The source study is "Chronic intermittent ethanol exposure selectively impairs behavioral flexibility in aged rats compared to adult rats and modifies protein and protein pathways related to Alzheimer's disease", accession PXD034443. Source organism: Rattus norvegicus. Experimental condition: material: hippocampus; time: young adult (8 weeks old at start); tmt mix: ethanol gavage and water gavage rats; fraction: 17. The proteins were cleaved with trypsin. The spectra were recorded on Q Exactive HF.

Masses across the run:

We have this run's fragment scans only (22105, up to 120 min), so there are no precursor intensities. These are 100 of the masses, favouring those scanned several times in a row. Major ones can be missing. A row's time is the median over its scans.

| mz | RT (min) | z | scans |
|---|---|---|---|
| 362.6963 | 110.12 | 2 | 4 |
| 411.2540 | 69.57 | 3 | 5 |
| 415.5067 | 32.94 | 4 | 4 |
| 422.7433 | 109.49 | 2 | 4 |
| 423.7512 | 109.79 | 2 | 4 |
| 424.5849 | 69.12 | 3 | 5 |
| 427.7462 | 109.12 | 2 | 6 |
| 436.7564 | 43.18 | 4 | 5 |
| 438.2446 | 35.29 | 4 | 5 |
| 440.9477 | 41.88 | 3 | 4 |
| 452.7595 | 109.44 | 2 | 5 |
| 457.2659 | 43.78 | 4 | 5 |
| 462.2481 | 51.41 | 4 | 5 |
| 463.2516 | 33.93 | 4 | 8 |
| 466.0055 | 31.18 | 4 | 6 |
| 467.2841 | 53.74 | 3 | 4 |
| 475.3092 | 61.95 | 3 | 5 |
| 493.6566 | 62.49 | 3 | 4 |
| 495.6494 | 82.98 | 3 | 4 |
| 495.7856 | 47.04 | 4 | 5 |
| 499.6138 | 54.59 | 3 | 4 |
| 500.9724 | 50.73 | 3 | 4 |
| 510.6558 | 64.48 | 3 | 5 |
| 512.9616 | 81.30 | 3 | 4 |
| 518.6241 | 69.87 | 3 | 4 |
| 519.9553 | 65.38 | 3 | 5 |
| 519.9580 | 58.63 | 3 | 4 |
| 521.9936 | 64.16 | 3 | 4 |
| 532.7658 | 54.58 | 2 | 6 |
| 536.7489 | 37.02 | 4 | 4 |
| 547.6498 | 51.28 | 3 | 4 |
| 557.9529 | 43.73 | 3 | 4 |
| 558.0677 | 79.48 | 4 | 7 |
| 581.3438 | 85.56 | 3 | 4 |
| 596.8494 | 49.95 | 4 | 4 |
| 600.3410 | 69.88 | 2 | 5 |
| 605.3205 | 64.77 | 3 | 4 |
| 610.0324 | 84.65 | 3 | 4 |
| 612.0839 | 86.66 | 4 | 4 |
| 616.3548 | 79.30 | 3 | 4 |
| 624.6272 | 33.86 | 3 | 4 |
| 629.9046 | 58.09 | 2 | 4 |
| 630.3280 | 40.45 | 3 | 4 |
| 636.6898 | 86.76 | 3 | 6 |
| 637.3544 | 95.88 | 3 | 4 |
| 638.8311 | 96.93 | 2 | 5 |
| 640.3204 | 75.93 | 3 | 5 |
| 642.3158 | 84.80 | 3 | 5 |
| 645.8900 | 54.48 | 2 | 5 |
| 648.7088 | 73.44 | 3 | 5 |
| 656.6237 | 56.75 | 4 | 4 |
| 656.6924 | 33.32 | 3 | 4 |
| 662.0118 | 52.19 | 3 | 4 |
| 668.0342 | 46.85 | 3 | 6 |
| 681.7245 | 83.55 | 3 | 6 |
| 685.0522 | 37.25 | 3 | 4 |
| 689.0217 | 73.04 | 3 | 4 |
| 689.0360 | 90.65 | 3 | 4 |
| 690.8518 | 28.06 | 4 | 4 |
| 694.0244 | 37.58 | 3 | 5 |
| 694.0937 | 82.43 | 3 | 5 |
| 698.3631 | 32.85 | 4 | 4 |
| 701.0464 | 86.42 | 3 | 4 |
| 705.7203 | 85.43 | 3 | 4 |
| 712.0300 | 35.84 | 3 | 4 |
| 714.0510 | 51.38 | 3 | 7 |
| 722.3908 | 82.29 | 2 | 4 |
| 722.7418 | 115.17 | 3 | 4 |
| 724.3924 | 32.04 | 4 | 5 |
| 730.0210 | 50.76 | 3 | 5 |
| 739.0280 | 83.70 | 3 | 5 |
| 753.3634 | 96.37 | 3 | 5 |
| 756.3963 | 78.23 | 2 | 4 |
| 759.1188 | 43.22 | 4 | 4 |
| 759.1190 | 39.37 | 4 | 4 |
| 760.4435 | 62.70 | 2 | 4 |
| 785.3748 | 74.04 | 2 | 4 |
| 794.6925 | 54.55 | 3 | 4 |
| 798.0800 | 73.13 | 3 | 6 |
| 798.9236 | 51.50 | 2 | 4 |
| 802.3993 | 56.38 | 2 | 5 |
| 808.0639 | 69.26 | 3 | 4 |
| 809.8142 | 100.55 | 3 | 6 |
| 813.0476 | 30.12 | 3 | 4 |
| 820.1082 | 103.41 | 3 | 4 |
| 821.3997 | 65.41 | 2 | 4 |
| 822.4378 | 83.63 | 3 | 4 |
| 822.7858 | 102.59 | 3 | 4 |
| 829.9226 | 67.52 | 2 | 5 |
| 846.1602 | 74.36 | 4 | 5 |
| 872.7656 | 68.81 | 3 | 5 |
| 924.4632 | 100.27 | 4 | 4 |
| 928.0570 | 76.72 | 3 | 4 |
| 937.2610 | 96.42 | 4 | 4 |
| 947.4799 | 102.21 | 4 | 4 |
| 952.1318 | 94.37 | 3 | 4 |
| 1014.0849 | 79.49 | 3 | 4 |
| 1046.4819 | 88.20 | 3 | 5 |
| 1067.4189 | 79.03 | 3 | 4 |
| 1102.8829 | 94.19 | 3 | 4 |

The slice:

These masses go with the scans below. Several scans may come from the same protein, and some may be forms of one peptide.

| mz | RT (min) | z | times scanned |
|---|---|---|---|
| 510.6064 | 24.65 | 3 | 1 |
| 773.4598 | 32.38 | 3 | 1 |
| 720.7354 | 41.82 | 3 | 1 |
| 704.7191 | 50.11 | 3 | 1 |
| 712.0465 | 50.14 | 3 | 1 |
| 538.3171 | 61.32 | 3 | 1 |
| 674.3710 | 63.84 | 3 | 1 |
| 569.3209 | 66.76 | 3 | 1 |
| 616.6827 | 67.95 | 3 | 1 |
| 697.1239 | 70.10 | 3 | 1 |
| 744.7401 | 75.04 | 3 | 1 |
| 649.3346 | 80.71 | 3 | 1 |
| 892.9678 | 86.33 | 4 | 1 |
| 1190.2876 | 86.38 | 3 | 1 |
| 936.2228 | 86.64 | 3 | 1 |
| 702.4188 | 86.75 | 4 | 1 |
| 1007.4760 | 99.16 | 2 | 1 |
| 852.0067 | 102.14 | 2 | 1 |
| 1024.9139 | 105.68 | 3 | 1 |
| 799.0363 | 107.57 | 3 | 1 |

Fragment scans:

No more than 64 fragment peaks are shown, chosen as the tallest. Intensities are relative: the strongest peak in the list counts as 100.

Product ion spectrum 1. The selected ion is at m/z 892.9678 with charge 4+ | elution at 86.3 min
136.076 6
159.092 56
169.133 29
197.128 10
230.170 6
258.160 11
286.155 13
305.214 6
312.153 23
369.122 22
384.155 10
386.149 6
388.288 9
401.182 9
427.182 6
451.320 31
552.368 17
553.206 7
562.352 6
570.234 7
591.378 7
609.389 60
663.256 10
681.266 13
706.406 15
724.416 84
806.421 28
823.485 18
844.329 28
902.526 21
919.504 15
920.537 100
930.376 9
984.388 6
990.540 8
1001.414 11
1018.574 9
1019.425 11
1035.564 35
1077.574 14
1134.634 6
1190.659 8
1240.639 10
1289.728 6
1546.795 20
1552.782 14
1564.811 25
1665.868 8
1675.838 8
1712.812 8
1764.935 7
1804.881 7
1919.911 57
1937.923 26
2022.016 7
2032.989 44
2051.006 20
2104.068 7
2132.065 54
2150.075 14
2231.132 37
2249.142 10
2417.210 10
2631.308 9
Proposed peptide: QPC[Carbamidomethyl]PSQYSAIK[TMTpro]EEDLVVWVDPVDGTK[TMTpro]
Reliability: 99%
Competing matches: -
Protein: 3'(2'),5'-bisphosphate nucleotidase 1 (Bpnt1, Q9Z1N4)
Annotation:
imm(Y)	136.076
imm(W)	159.092
internal PV-CO	169.133
internal PV	197.128
internal VW-CO	258.160
internal VW	286.155
intact tag	305.214
internal VDP	312.153
b3-NH3+	369.122
b3+	386.149
internal WVD	401.182
internal DPVD	427.182
y1+	451.320
y2+	552.368
b5-NH3+	553.206
internal K[TMTpro]E	562.352
b5+	570.234
y3-H2O+	591.378
y3+	609.389
b6-NH3+	681.266
y4-H2O+	706.406
y4+	724.416
internal K[TMTpro]EED	806.421
y5+	823.485
b7-NH3+	844.329
y6-H2O+	902.526
y6+	920.537
b8-H2O+	930.376
b9-H2O+	1001.414
b9+	1019.425
y7+	1035.564
y8+	1134.634
b11-H2O+	1546.795
b11+	1564.811
b12-H2O+	1675.838
b13-H2O+	1804.881
b14-H2O+	1919.911
b14+	1937.923
b15-H2O+	2032.989
b15+	2051.006
b16-H2O+	2132.065
b16+	2150.075
b17-H2O+	2231.132
b17+	2249.142
b18-H2O+	2417.210
b20-H2O+	2631.308

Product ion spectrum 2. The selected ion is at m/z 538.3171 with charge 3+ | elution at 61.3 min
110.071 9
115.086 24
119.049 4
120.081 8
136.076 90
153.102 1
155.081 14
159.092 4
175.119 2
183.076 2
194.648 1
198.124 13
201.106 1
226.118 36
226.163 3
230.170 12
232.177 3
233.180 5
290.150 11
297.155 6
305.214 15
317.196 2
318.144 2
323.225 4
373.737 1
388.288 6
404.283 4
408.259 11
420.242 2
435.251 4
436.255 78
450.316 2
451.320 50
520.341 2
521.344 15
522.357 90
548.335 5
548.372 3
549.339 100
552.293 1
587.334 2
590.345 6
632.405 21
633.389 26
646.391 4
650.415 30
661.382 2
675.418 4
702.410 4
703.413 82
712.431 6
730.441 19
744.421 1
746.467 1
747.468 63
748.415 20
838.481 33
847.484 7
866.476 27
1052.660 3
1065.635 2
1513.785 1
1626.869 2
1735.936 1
Proposed peptide: [TMTpro]-MIPGYPQAK[TMTpro]
Reliability: 99%
Competing matches: -
Protein: Anoctamin (Ano10, A0ABK0LE79)
Annotation:
imm(Y)	136.076
internal PG	155.081
internal PQ-CO	198.124
internal PQ	226.118
y1++	226.163
internal PQA	297.155
intact tag	305.214
y3-NH3++	317.196
internal PGY	318.144
a1+	408.259
b1+	436.255
y1+	451.320
a2+	521.344
y2+	522.357
b2+	549.339
y3-H2O+	632.405
y3-NH3+	633.389
b3+	646.391
y3+	650.415
a4+	675.418
b4+	703.413
y4-NH3+	730.441
y4+	747.468
a5+	838.481
b5+	866.476

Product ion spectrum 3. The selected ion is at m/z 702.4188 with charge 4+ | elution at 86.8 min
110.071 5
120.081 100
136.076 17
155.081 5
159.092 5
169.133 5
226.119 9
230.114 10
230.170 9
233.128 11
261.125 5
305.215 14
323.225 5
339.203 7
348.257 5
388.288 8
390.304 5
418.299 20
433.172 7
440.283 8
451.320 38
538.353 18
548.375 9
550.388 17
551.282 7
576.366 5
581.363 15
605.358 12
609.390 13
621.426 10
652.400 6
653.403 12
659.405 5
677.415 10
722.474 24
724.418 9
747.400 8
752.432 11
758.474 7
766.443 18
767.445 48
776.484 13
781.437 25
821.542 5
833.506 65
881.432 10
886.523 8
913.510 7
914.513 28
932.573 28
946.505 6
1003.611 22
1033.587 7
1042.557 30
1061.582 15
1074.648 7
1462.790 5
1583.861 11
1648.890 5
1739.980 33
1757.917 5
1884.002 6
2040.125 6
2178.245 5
Proposed peptide: [TMTpro]-LTGTVGVAAVTAGPGLTNTVTAVK[TMTpro]
Reliability: 99%
Competing matches: -
Protein: 2-hydroxyacyl-CoA lyase 2 (Ilvbl, A6K931)
Annotation:
internal AGP	226.119
internal TAG	230.114
intact tag	305.215
a1+	390.304
b1+	418.299
y1+	451.320
a3+	548.375
y2+	550.388
b3+	576.366
y3+	621.426
b4-H2O+	659.405
b4+	677.415
y4+	722.474
b5-H2O+	758.474
b5+	776.484
y5+	821.542
b6+	833.506
b7+	932.573
b8+	1003.611
b9+	1074.648
Likely co-fragmented peptide: [TMTpro]-IYANFFPYGDASK[TMTpro]/3 at m/z 701.05, with y2+ 538.353, b2+ 581.363, y3+ 609.390, b3+ 652.400, y4+ 724.418, b4+ 766.443, y5+ 781.437, b5+ 913.510

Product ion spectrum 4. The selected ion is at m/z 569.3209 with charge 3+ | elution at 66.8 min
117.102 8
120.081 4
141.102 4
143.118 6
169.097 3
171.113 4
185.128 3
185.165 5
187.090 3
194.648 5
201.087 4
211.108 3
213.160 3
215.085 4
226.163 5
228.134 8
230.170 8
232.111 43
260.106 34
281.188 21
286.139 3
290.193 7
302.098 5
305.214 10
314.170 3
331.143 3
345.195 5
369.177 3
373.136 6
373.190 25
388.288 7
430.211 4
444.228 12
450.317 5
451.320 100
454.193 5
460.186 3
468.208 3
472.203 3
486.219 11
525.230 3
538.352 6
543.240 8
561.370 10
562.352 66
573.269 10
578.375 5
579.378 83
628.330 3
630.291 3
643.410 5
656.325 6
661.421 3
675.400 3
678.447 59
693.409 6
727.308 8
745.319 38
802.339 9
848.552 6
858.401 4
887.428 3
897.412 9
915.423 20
Proposed peptide: C[Carbamidomethyl]VIAEGDLGIVQK[TMTpro]
Reliability: 99%
Competing matches: -
Protein: 3'(2'),5'-bisphosphate nucleotidase 1 (Bpnt1, Q9Z1N4)
Annotation:
internal LG-CO	143.118
internal LG	171.113
internal IA	185.128
internal VI-CO	185.165
internal AE	201.087
internal VI	213.160
y1++	226.163
internal VQ	228.134
a2+	232.111
b2+	260.106
internal GDL	286.139
y2++	290.193
internal EGD	302.098
intact tag	305.214
internal IAE	314.170
a3+	345.195
internal AEGD	373.136
b3+	373.190
b4+	444.228
y1+	451.320
y2-H2O+	561.370
y2-NH3+	562.352
b5+	573.269
y2+	579.378
b6+	630.291
y3-NH3+	661.421
y3+	678.447
b7-H2O+	727.308
b7+	745.319
y5+	848.552
b8+	858.401
a9+	887.428
b9-H2O+	897.412
b9+	915.423

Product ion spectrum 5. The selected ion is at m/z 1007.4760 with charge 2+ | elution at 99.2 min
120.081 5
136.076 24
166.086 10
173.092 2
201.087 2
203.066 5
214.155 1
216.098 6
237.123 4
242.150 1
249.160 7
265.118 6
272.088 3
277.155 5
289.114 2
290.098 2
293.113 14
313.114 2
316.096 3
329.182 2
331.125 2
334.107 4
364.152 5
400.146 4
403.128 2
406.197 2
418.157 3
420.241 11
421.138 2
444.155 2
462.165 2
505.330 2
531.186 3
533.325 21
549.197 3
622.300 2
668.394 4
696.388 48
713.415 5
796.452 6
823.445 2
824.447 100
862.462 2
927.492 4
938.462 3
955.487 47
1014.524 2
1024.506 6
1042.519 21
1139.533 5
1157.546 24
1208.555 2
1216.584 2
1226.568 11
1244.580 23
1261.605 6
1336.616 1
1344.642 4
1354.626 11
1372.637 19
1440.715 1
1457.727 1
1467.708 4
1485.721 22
Proposed peptide: [TMTpro]-DLYQMSDSQLYEAF
Reliability: 99%
Competing matches: -
Protein: Dihydropyrimidinase-related protein 1 (Crmp1, Q62950)
Annotation:
imm(F)	120.081
imm(Y)	136.076
y1+	166.086
internal EA-CO	173.092
internal EA	201.087
internal SD	203.066
internal QL-CO	214.155
internal SQ	216.098
y2+	237.123
internal QL	242.150
internal LY-CO	249.160
internal YE-CO	265.118
internal SDS-H2O	272.088
internal LY	277.155
internal SDS	290.098
internal YE	293.113
internal DSQ-H2O	313.114
internal MSD-H2O	316.096
internal SQL	329.182
internal DSQ	331.125
internal MSD	334.107
internal YEA	364.152
internal LYE	406.197
internal SDSQ	418.157
b1+	420.241
internal MSDS	421.138
internal QMSD	462.165
a2+	505.330
b2+	533.325
a3+	668.394
b3+	696.388
a4+	796.452
b4+	824.447
a5+	927.492
b5-NH3+	938.462
b5+	955.487
a6+	1014.524
b6-H2O+	1024.506
b6+	1042.519
b7-H2O+	1139.533
b7+	1157.546
a8+	1216.584
b8-H2O+	1226.568
b8+	1244.580
a9+	1344.642
b9-H2O+	1354.626
b9+	1372.637
a10+	1457.727
b10-H2O+	1467.708
b10+	1485.721

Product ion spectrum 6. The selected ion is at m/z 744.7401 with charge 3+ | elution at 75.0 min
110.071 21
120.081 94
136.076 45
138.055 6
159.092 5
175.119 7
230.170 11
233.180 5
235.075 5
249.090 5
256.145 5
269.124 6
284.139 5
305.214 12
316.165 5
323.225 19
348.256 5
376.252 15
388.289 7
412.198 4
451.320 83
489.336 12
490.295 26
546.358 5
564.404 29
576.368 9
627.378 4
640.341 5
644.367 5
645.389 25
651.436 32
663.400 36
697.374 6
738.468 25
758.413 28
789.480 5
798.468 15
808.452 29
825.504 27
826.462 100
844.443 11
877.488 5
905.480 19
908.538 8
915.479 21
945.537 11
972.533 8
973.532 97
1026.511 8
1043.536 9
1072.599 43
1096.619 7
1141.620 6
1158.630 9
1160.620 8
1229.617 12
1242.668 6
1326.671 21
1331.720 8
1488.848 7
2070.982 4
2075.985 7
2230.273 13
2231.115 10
Proposed peptide: [TMTpro]-AISSYFVSTM[Oxidation]SSSIK[TMTpro]
Reliability: 99%
Competing matches: -
Protein: Core histone macro-H2A.1 (Macroh2a1, Q02874)
Annotation:
imm(F)	120.081
imm(Y)	136.076
internal M[Oxidation]S	235.075
internal TM[Oxidation]	249.090
intact tag	305.214
a1+	348.256
b1+	376.252
y1+	451.320
b2+	489.336
y2+	564.404
b3+	576.368
b4-H2O+	645.389
y3+	651.436
b4+	663.400
y4+	738.468
a5+	798.468
b5-H2O+	808.452
y5+	825.504
b5+	826.462
y6-CH4SO+	908.538
a6+	945.537
y6+	972.533
b6+	973.532
b7+	1072.599
y8-CH4SO+	1096.619
b8-H2O+	1141.620
y8+	1160.620
b9-H2O+	1242.668

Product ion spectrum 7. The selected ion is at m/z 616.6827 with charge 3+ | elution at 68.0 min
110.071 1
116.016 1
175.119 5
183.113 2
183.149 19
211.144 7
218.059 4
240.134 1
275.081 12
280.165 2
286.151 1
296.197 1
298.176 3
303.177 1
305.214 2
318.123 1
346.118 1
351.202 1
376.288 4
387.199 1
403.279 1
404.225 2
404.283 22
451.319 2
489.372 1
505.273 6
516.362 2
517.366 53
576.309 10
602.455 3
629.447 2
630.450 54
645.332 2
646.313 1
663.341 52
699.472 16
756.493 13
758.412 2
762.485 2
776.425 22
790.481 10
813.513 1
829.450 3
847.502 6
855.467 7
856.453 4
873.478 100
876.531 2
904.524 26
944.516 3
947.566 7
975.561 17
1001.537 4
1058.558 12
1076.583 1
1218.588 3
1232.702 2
Proposed peptide: [TMTpro]-VLLC[Carbamidomethyl]GGAPLSATTQR
Reliability: 99%
Competing matches: -
Protein: Fatty acid CoA ligase Acsl3 (Acsl3, Q63151)
Annotation:
y1+	175.119
internal PL-CO	183.149
internal PL	211.144
internal C[Carbamidomethyl]G	218.059
internal C[Carbamidomethyl]GG	275.081
internal PLS-H2O	280.165
y2-NH3+	286.151
internal PLS	298.176
y2+	303.177
intact tag	305.214
internal C[Carbamidomethyl]GGA	346.118
a1+	376.288
y3-NH3+	387.199
y3+	404.225
b1+	404.283
a2+	489.372
y4+	505.273
b2+	517.366
y5+	576.309
a3+	602.455
b3+	630.450
y6-H2O+	645.332
y6-NH3+	646.313
y6+	663.341
y7-H2O+	758.412
a4+	762.485
y7+	776.425
b4+	790.481
b5+	847.502
y8-H2O+	855.467
y8-NH3+	856.453
y8+	873.478
a6+	876.531
b6+	904.524
y9+	944.516
a7+	947.566
b7+	975.561
y10+	1001.537
y11+	1058.558
y12+	1218.588

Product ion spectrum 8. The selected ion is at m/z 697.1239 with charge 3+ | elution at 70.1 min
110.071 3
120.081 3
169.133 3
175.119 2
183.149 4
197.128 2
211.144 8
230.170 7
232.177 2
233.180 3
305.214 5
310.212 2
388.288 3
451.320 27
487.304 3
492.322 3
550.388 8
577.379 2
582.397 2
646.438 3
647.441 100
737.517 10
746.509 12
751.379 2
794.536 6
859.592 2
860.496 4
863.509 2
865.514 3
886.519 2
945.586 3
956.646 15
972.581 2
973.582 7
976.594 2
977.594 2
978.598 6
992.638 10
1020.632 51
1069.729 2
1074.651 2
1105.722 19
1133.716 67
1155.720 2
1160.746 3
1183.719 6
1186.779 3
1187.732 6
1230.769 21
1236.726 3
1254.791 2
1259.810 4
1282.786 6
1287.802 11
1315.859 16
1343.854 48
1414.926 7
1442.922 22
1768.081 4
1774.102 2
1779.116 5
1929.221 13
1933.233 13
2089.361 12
Proposed peptide: [TMTpro]-K[TMTpro]GPELPLVPVK[TMTpro]
Reliability: 99%
Competing matches: -
Protein: U5 small nuclear ribonucleoprotein 40 kDa protein (Snrnp40, D4A944)
Annotation:
internal VP-CO	169.133
internal LP-CO	183.149
internal VP	197.128
internal LP	211.144
intact tag	305.214
internal PLV	310.212
y1+	451.320
y2+	550.388
y3+	647.441
b1+	737.517
y4+	746.509
b2+	794.536
y5+	859.592
y6+	956.646
a4+	992.638
b4+	1020.632
y7+	1069.729
a5+	1105.722
b5+	1133.716
b6+	1230.769
a7+	1315.859
b7+	1343.854
a8+	1414.926
b8+	1442.922
precursor+	2089.361

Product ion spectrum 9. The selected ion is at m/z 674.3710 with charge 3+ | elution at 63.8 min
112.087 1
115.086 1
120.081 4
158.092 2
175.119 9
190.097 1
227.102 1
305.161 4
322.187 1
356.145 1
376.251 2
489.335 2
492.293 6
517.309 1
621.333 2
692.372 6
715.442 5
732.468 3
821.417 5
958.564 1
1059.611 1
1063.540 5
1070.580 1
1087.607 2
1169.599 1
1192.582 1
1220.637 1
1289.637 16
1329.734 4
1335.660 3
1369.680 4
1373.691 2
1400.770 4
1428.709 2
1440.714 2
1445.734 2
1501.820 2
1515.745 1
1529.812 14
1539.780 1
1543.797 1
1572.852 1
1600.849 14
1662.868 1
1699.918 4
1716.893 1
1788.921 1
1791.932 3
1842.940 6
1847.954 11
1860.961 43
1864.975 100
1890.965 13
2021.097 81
Proposed peptide: [TMTpro]-ALSRPEELEAEAVFR
Reliability: 99%
Competing matches: -
Protein: Dihydropyrimidinase-related protein 1 (Crmp1, Q62950)
Annotation:
imm(R-NH3)	112.087
imm(F)	120.081
y1-NH3+	158.092
y1+	175.119
y2-NH3+	305.161
y2+	322.187
internal PEE	356.145
b1+	376.251
b2+	489.335
y4+	492.293
y5+	621.333
y6+	692.372
b4-NH3+	715.442
b4+	732.468
y7+	821.417
b6+	958.564
a7+	1059.611
y9+	1063.540
b7-NH3+	1070.580
b7+	1087.607
y10+	1192.582
y11+	1289.637
b9+	1329.734
b10+	1400.770
y12-NH3+	1428.709
y12+	1445.734
a11+	1501.820
y13-NH3+	1515.745
b11+	1529.812
a12+	1572.852
b12+	1600.849
b13+	1699.918
precursor+	2021.097

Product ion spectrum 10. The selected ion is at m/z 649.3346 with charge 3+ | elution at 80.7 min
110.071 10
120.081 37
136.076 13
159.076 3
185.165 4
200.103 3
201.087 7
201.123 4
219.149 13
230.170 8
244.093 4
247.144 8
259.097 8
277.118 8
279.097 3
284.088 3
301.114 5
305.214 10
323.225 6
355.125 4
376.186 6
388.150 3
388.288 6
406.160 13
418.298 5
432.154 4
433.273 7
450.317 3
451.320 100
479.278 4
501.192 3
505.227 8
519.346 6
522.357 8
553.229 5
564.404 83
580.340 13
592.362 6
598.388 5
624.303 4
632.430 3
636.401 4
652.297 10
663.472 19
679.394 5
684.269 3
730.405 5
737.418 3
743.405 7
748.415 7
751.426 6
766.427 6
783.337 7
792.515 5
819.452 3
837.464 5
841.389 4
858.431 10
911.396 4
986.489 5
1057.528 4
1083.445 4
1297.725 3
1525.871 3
Proposed peptide: VFEEFMQGDAEVLK[TMTpro]
Reliability: 99%
Competing matches: -
Protein: Inositol-trisphosphate 3-kinase A (Itpka, P17105)
Annotation:
imm(F)	120.081
internal AE	201.087
a2+	219.149
internal GDA	244.093
b2+	247.144
internal FE	277.118
internal QGD	301.114
intact tag	305.214
b3+	376.186
internal FEE-H2O	388.150
internal FEE	406.160
internal MQGD	432.154
y1+	451.320
b4+	505.227
internal FEEF	553.229
y2+	564.404
a5+	624.303
b5+	652.297
y3+	663.472
b6+	783.337
y4+	792.515
b7+	911.396
b9+	1083.445

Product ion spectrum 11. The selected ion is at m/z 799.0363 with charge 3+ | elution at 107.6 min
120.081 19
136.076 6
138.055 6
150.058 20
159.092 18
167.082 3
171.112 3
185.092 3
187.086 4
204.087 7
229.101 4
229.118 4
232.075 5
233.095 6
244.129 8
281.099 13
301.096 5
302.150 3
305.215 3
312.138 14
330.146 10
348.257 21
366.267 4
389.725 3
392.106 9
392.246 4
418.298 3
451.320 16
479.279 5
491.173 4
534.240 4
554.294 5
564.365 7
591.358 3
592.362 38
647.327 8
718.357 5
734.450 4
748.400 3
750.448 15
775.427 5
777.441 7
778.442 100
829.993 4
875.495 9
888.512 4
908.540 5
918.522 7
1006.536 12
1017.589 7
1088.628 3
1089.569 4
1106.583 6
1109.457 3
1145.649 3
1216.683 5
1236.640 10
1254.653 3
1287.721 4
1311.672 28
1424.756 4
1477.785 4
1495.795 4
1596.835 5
Proposed peptide: [TMTpro]-SSLWPMTFGLAC[Carbamidomethyl]C[Carbamidomethyl]AVEMM
Reliability: 99%
Competing matches: -
Protein: NADH dehydrogenase [ubiquinone] iron-sulfur protein 7, mitochondrial (Ndufs7, F7ELE5)
Annotation:
imm(F)	120.081
y1+	150.058
imm(W)	159.092
internal GL	171.112
internal PM	229.101
internal VE	229.118
internal AC[Carbamidomethyl]	232.075
internal MT	233.095
y2+	281.099
intact tag	305.215
internal PMT-H2O	312.138
internal PMT	330.146
internal AC[Carbamidomethyl]C[Carbamidomethyl]	392.106
b1+	392.246
b2+	479.279
internal C[Carbamidomethyl]C[Carbamidomethyl]AV	491.173
internal PMTFG	534.240
a3+	564.365
b3+	592.362
a4+	750.448
b4+	778.442
b5+	875.495
b6+	1006.536
b7-H2O+	1089.569
b8-H2O+	1236.640
b8+	1254.653
b9+	1311.672
b10+	1424.756
b11-H2O+	1477.785
b11+	1495.795

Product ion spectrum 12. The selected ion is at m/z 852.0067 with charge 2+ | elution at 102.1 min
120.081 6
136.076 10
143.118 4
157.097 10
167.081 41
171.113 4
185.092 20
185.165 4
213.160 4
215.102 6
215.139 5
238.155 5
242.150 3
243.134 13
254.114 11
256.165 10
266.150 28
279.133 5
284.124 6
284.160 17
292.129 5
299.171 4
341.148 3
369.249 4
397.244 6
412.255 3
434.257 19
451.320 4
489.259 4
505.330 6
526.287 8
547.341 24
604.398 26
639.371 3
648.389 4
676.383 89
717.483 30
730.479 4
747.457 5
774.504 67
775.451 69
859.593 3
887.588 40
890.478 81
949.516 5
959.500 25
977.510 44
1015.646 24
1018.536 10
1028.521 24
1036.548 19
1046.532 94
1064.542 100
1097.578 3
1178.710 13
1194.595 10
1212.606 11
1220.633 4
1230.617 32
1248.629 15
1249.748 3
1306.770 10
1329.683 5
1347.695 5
Proposed peptide: unassigned

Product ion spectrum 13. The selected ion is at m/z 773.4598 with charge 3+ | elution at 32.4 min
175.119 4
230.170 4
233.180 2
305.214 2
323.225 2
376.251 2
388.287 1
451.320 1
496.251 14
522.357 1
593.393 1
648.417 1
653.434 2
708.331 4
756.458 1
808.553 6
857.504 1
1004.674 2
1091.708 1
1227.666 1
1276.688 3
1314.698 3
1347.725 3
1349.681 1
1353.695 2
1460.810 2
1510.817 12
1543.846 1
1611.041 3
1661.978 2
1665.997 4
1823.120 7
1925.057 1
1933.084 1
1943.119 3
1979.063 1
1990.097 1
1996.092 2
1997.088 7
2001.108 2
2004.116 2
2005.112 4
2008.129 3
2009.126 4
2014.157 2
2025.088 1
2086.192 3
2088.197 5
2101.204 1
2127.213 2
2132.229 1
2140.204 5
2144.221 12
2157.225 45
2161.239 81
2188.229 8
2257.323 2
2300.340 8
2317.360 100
Proposed peptide: [TMTpro]-AK[TMTpro]PVSSK[TMTpro]PDSAYR
Reliability: 99%
Competing matches: -
Protein: Fatty acid CoA ligase Acsl3 (Acsl3, Q63151)
Annotation:
y1+	175.119
intact tag	305.214
b1+	376.251
y4+	496.251
y6+	708.331
b2+	808.553
b4+	1004.674
b5+	1091.708
y8+	1227.666
y9+	1314.698
y11+	1510.817
b7+	1611.041
b9+	1823.120
y12+	1943.119
b12-NH3+	2127.213

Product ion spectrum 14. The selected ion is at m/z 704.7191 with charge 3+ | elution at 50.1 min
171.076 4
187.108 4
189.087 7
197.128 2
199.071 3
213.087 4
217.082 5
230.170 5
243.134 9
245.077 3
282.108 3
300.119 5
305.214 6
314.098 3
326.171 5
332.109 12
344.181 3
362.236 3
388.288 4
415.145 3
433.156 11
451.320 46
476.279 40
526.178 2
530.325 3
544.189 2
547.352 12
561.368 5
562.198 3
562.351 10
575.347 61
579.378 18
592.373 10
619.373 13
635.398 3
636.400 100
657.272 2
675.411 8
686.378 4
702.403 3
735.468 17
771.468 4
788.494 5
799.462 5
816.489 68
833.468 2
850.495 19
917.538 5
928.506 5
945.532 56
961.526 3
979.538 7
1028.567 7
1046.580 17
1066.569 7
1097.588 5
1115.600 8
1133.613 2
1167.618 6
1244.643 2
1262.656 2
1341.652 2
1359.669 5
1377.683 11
Proposed peptide: [TMTpro]-GNVQLETSEDVGQK[TMTpro]
Reliability: 99%
Competing matches: -
Protein: Inositol-trisphosphate 3-kinase A (Itpka, P17105)
Annotation:
internal TS-H2O	171.076
internal TS	189.087
internal SE-H2O	199.071
internal SE	217.082
internal LE	243.134
internal ED	245.077
intact tag	305.214
internal SED-H2O	314.098
internal LET-H2O	326.171
internal SED	332.109
internal LET	344.181
b1+	362.236
internal TSED	433.156
y1+	451.320
b2+	476.279
a3+	547.352
y2-H2O+	561.368
y2-NH3+	562.351
b3+	575.347
y2+	579.378
y3-NH3+	619.373
y3+	636.400
b4-NH3+	686.378
y4+	735.468
a5+	788.494
b5-NH3+	799.462
b5+	816.489
y5-NH3+	833.468
y5+	850.495
a6+	917.538
b6-NH3+	928.506
b6+	945.532
y6-H2O+	961.526
y6+	979.538
b7-H2O+	1028.567
b7+	1046.580
y7+	1066.569
b8-H2O+	1115.600
b8+	1133.613
y8+	1167.618
b9-H2O+	1244.643
b9+	1262.656
b10-H2O+	1359.669
b10+	1377.683

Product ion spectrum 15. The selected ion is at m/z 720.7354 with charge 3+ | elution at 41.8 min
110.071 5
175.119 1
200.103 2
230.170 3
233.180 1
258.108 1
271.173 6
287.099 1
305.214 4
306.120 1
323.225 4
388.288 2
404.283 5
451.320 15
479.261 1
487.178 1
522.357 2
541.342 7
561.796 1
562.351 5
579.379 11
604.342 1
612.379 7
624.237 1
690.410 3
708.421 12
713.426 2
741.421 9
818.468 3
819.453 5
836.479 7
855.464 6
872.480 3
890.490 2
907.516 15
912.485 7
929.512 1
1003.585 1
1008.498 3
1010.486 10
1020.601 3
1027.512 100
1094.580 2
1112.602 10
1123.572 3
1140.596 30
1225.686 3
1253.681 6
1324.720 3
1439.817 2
Proposed peptide: [TMTpro]-VHAENGDLIAQEQK[TMTpro]
Reliability: 99%
Competing matches: -
Protein: Dihydropyrimidinase-related protein 1 (Crmp1, Q62950)
Annotation:
imm(H)	110.071
internal AQ	200.103
internal QE	258.108
b2++	271.173
internal NGD	287.099
intact tag	305.214
b1+	404.283
y1+	451.320
b2+	541.342
b8-H2O++	561.796
y2-NH3+	562.351
y2+	579.379
b3+	612.379
y3-H2O+	690.410
y3+	708.421
a4+	713.426
b4+	741.421
y4-H2O+	818.468
y4-NH3+	819.453
y4+	836.479
b5+	855.464
y5-NH3+	890.490
y5+	907.516
b6+	912.485
b7-NH3+	1010.486
y6+	1020.601
b7+	1027.512
a8+	1112.602
b8-NH3+	1123.572
b8+	1140.596
a9+	1225.686
b9+	1253.681
b10+	1324.720

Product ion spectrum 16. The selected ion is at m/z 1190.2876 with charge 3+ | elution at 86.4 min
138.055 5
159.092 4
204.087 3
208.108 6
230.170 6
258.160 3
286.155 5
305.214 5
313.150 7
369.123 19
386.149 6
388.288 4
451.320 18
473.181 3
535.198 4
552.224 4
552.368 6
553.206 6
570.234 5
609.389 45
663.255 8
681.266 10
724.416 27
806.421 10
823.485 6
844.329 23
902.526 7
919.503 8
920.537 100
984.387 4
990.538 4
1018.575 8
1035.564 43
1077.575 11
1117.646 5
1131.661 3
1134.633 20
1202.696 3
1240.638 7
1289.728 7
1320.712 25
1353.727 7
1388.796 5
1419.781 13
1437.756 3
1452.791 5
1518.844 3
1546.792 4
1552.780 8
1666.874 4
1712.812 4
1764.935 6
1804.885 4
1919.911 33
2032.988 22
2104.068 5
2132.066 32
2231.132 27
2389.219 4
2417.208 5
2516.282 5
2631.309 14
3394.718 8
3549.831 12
Same neutral mass as scan 1, at another charge and at about the same time. Recurring here: scan 1's y1+, y2+, y3+, y4+, y5+, y6+, y7+ and y8+.
Proposed peptide: QPC[Carbamidomethyl]PSQYSAIK[TMTpro]EEDLVVWVDPVDGTK[TMTpro]
Reliability: 99%
Competing matches: -
Protein: 3'(2'),5'-bisphosphate nucleotidase 1 (Bpnt1, Q9Z1N4)
Annotation:
imm(W)	159.092
b2-H2O+	208.108
internal VW-CO	258.160
internal VW	286.155
intact tag	305.214
internal PSQ	313.150
b3-NH3+	369.123
b3+	386.149
y1+	451.320
internal C[Carbamidomethyl]PSQ	473.181
b5-H2O+	552.224
y2+	552.368
b5-NH3+	553.206
b5+	570.234
y3+	609.389
b6-NH3+	681.266
y4+	724.416
internal K[TMTpro]EED	806.421
y5+	823.485
b7-NH3+	844.329
y6-H2O+	902.526
y6+	920.537
y7+	1035.564
y8+	1134.633
y9+	1320.712
y10+	1419.781
y11+	1518.844
b11-H2O+	1546.792
b13-H2O+	1804.885
b14-H2O+	1919.911
b15-H2O+	2032.988
b16-H2O+	2132.066
b17-H2O+	2231.132
b18-H2O+	2417.208
b19-H2O+	2516.282
b20-H2O+	2631.309

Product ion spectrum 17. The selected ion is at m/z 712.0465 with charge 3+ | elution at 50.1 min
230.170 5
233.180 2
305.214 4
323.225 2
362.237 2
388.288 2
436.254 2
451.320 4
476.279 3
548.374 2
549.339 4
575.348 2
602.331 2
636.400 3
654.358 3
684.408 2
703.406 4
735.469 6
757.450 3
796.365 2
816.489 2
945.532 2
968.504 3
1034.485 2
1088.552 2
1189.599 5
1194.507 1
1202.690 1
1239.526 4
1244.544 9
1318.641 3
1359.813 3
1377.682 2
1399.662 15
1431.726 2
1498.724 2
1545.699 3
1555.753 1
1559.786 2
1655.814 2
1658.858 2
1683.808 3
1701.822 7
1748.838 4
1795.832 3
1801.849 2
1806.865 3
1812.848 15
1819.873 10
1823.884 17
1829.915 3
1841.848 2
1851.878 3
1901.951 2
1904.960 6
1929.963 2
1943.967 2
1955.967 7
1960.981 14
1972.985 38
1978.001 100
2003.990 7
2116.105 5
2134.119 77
Proposed peptide: [TMTpro]-GNVQLETSEDVGQK[TMTpro] plus a sodium ion in place of a proton (+21.982 Da), site not determined
Reliability: 40%
Competing matches: -
Protein: Inositol-trisphosphate 3-kinase A (Itpka, P17105), if the peptide is right
Annotation:
intact tag	305.214
b1+	362.237
y1+	451.320
b2+	476.279
b3+	575.348
y3+	636.400
b4+	703.406
y4+	735.469
b5+	816.489
b6+	945.532
y7+	1088.552
y8+	1189.599
y9+	1318.641
b10+	1399.662
y10+	1431.726
b11+	1498.724
b12+	1555.753
y11+	1559.786
a13+	1655.814
y12+	1658.858
b13+	1683.808
precursor+	2134.119

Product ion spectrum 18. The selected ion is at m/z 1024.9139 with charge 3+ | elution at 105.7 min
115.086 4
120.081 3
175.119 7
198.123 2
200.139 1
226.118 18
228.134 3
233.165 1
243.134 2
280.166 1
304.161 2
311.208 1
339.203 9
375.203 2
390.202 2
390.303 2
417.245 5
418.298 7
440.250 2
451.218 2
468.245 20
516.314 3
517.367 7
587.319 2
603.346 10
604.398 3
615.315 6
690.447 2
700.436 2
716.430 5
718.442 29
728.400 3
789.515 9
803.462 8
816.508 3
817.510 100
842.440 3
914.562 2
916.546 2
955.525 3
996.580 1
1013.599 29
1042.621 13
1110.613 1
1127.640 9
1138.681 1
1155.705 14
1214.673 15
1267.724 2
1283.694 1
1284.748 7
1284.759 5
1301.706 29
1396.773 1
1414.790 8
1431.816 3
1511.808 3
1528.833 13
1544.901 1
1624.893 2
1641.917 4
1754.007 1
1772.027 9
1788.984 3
Proposed peptide: [TMTpro]-IVSNVPQLEFLNLSSNPLSLSVLER
Reliability: 99%
Competing matches: -
Protein: Tubulin-specific chaperone cofactor E-like protein (Tbcel, Q5PQJ7)
Annotation:
imm(F)	120.081
y1+	175.119
internal PQ-CO	198.123
internal LN-CO	200.139
internal PQ	226.118
internal LN	228.134
internal LE	243.134
y2+	304.161
internal PQL	339.203
internal FLN	375.203
internal LEF	390.202
a1+	390.303
y3+	417.245
b1+	418.298
internal PQLE	468.245
y4+	516.314
b2+	517.367
y5+	603.346
b3+	604.398
internal PQLEF	615.315
a4+	690.447
b4-H2O+	700.436
y6+	716.430
b4+	718.442
internal PQLEFL	728.400
a5+	789.515
y7+	803.462
b5+	817.510
b6+	914.562
y8+	916.546
y9-NH3+	996.580
y9+	1013.599
b7+	1042.621
y10-NH3+	1110.613
y10+	1127.640
b8-NH3+	1138.681
b8+	1155.705
y11+	1214.673
b9-NH3+	1267.724
y12-H2O+	1283.694
b9+	1284.748
y12+	1301.706
y13-H2O+	1396.773
y13+	1414.790
b10+	1431.816
y14-NH3+	1511.808
y14+	1528.833
b11+	1544.901
y15-NH3+	1624.893
y15+	1641.917
b13-H2O+	1754.007
b13+	1772.027
y16+	1788.984

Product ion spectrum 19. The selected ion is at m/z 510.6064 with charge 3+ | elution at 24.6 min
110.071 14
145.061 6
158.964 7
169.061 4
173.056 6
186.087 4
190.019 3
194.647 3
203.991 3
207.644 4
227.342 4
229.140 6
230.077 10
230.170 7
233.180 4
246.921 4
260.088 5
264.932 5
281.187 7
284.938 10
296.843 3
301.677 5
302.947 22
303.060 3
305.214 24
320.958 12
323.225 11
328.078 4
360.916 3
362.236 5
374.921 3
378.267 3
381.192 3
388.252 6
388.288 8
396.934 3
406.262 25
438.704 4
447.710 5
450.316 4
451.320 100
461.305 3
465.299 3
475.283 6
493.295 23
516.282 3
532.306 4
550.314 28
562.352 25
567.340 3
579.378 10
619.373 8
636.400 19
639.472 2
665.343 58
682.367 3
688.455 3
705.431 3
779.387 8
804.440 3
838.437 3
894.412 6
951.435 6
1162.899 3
Proposed peptide: [TMTpro]-TSGDNDGQK[TMTpro]
Reliability: 99%
Competing matches: -
Protein: Calmodulin regulator protein PCP4 (Pcp4, P63055)
Annotation:
internal SG	145.061
internal GD	173.056
internal GQ	186.087
internal DN	230.077
internal SGD	260.088
intact tag	305.214
a1+	378.267
b1+	406.262
y1+	451.320
a2+	465.299
b2-H2O+	475.283
b2+	493.295
b3-H2O+	532.306
b3+	550.314
y2-NH3+	562.352
y2+	579.378
y3-NH3+	619.373
y3+	636.400
b4+	665.343
b5+	779.387
b6+	894.412
b7+	951.435

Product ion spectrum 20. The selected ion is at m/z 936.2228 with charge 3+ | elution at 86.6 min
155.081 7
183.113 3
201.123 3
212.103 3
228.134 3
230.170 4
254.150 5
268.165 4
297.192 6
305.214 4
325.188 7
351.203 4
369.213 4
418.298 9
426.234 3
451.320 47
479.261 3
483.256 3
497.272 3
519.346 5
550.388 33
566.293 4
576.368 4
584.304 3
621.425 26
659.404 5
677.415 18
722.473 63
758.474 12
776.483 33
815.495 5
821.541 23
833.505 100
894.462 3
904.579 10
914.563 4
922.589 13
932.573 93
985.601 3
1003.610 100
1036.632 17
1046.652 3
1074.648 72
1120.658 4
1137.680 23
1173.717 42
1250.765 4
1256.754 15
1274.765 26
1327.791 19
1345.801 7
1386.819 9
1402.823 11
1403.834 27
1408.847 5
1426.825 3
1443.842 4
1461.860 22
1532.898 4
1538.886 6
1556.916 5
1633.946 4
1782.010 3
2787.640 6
Same neutral mass as scan 3, at another charge and at about the same time. Recurring here: scan 3's b7+, b8+, b9+, y1+, y2+, y3+, y4+ and y5+.
Proposed peptide: [TMTpro]-LTGTVGVAAVTAGPGLTNTVTAVK[TMTpro]
Reliability: 99%
Competing matches: -
Protein: 2-hydroxyacyl-CoA lyase 2 (Ilvbl, A6K931)
Annotation:
internal GP	155.081
internal TV-H2O	183.113
internal TV	201.123
internal GPG	212.103
internal GVA	228.134
internal PGL	268.165
intact tag	305.214
internal GPGL	325.188
internal PGLT	369.213
b1+	418.298
y1+	451.320
internal PGLTN	483.256
b2+	519.346
y2+	550.388
b3+	576.368
internal PGLTNT	584.304
y3+	621.425
b4-H2O+	659.404
b4+	677.415
y4+	722.473
b5-H2O+	758.474
b5+	776.483
b6-H2O+	815.495
y5+	821.541
b6+	833.505
y6-H2O+	904.579
b7-H2O+	914.563
y6+	922.589
b7+	932.573
b8-H2O+	985.601
b8+	1003.610
y7+	1036.632
a9+	1046.652
b9+	1074.648
y8-NH3+	1120.658
y8+	1137.680
b10+	1173.717
y9+	1250.765
b11-H2O+	1256.754
b11+	1274.765
b12-H2O+	1327.791
b12+	1345.801
y11-H2O+	1386.819
b13+	1402.823
precursor++	1403.834
y12-H2O+	1443.842
y12+	1461.860
y13+	1532.898
b15-H2O+	1538.886
y14+	1633.946

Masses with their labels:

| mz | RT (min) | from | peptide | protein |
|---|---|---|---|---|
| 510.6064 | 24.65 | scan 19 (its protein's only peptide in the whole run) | [TMTpro]-TSGDNDGQK[TMTpro] | Pcp4 (rests on one peptide) |
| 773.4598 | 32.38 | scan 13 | [TMTpro]-AK[TMTpro]PVSSK[TMTpro]PDSAYR | Acsl3 |
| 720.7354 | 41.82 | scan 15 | [TMTpro]-VHAENGDLIAQEQK[TMTpro] | Crmp1 |
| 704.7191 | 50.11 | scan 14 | [TMTpro]-GNVQLETSEDVGQK[TMTpro] | Itpka |
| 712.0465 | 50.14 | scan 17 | [TMTpro]-GNVQLETSEDVGQK[TMTpro] + a sodium ion in place of a proton (+21.982 Da) (site open) (only a guess) | Itpka, if the peptide is right |
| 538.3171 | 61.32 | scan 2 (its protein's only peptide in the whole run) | [TMTpro]-MIPGYPQAK[TMTpro] | Ano10 (rests on one peptide) |
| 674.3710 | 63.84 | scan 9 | [TMTpro]-ALSRPEELEAEAVFR | Crmp1 |
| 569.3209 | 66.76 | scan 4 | C[Carbamidomethyl]VIAEGDLGIVQK[TMTpro] | Bpnt1 |
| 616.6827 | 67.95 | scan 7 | [TMTpro]-VLLC[Carbamidomethyl]GGAPLSATTQR | Acsl3 |
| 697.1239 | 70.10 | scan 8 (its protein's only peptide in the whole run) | [TMTpro]-K[TMTpro]GPELPLVPVK[TMTpro] | Snrnp40 (rests on one peptide) |
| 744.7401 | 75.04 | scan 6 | [TMTpro]-AISSYFVSTM[Oxidation]SSSIK[TMTpro] | Macroh2a1 |
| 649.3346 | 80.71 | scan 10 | VFEEFMQGDAEVLK[TMTpro] | Itpka |
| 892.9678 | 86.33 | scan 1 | QPC[Carbamidomethyl]PSQYSAIK[TMTpro]EEDLVVWVDPVDGTK[TMTpro] | Bpnt1 |
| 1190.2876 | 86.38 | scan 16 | QPC[Carbamidomethyl]PSQYSAIK[TMTpro]EEDLVVWVDPVDGTK[TMTpro] | Bpnt1 |
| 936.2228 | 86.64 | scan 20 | [TMTpro]-LTGTVGVAAVTAGPGLTNTVTAVK[TMTpro] | Ilvbl |
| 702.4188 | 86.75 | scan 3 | [TMTpro]-LTGTVGVAAVTAGPGLTNTVTAVK[TMTpro] | Ilvbl |
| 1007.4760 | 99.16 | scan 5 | [TMTpro]-DLYQMSDSQLYEAF | Crmp1 |
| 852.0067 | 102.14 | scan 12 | unlabelled | - |
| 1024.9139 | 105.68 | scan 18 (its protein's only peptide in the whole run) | [TMTpro]-IVSNVPQLEFLNLSSNPLSLSVLER | Tbcel (rests on one peptide) |
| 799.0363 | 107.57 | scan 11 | [TMTpro]-SSLWPMTFGLAC[Carbamidomethyl]C[Carbamidomethyl]AVEMM | Ndufs7 |

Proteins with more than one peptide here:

- Scans 1, 4 and 16: 2 peptides of 3'(2'),5'-bisphosphate nucleotidase 1 (Bpnt1, Q9Z1N4). These scans cover residues 28-40 and 98-123 of its 308 residues.
- Scans 5, 9 and 15: 3 peptides of Dihydropyrimidinase-related protein 1 (Crmp1, Q62950). These scans cover residues 172-185, 197-210 and 224-238 of its 572 residues.
- Scans 7 and 13: 2 peptides of Fatty acid CoA ligase Acsl3 (Acsl3, Q63151). These scans cover residues 57-69 and 447-461 of its 720 residues.
- Scans 10 and 14: 2 peptides of Inositol-trisphosphate 3-kinase A (Itpka, P17105). These scans cover residues 149-162 and 356-369 of its 459 residues. Scan 17 may belong here too.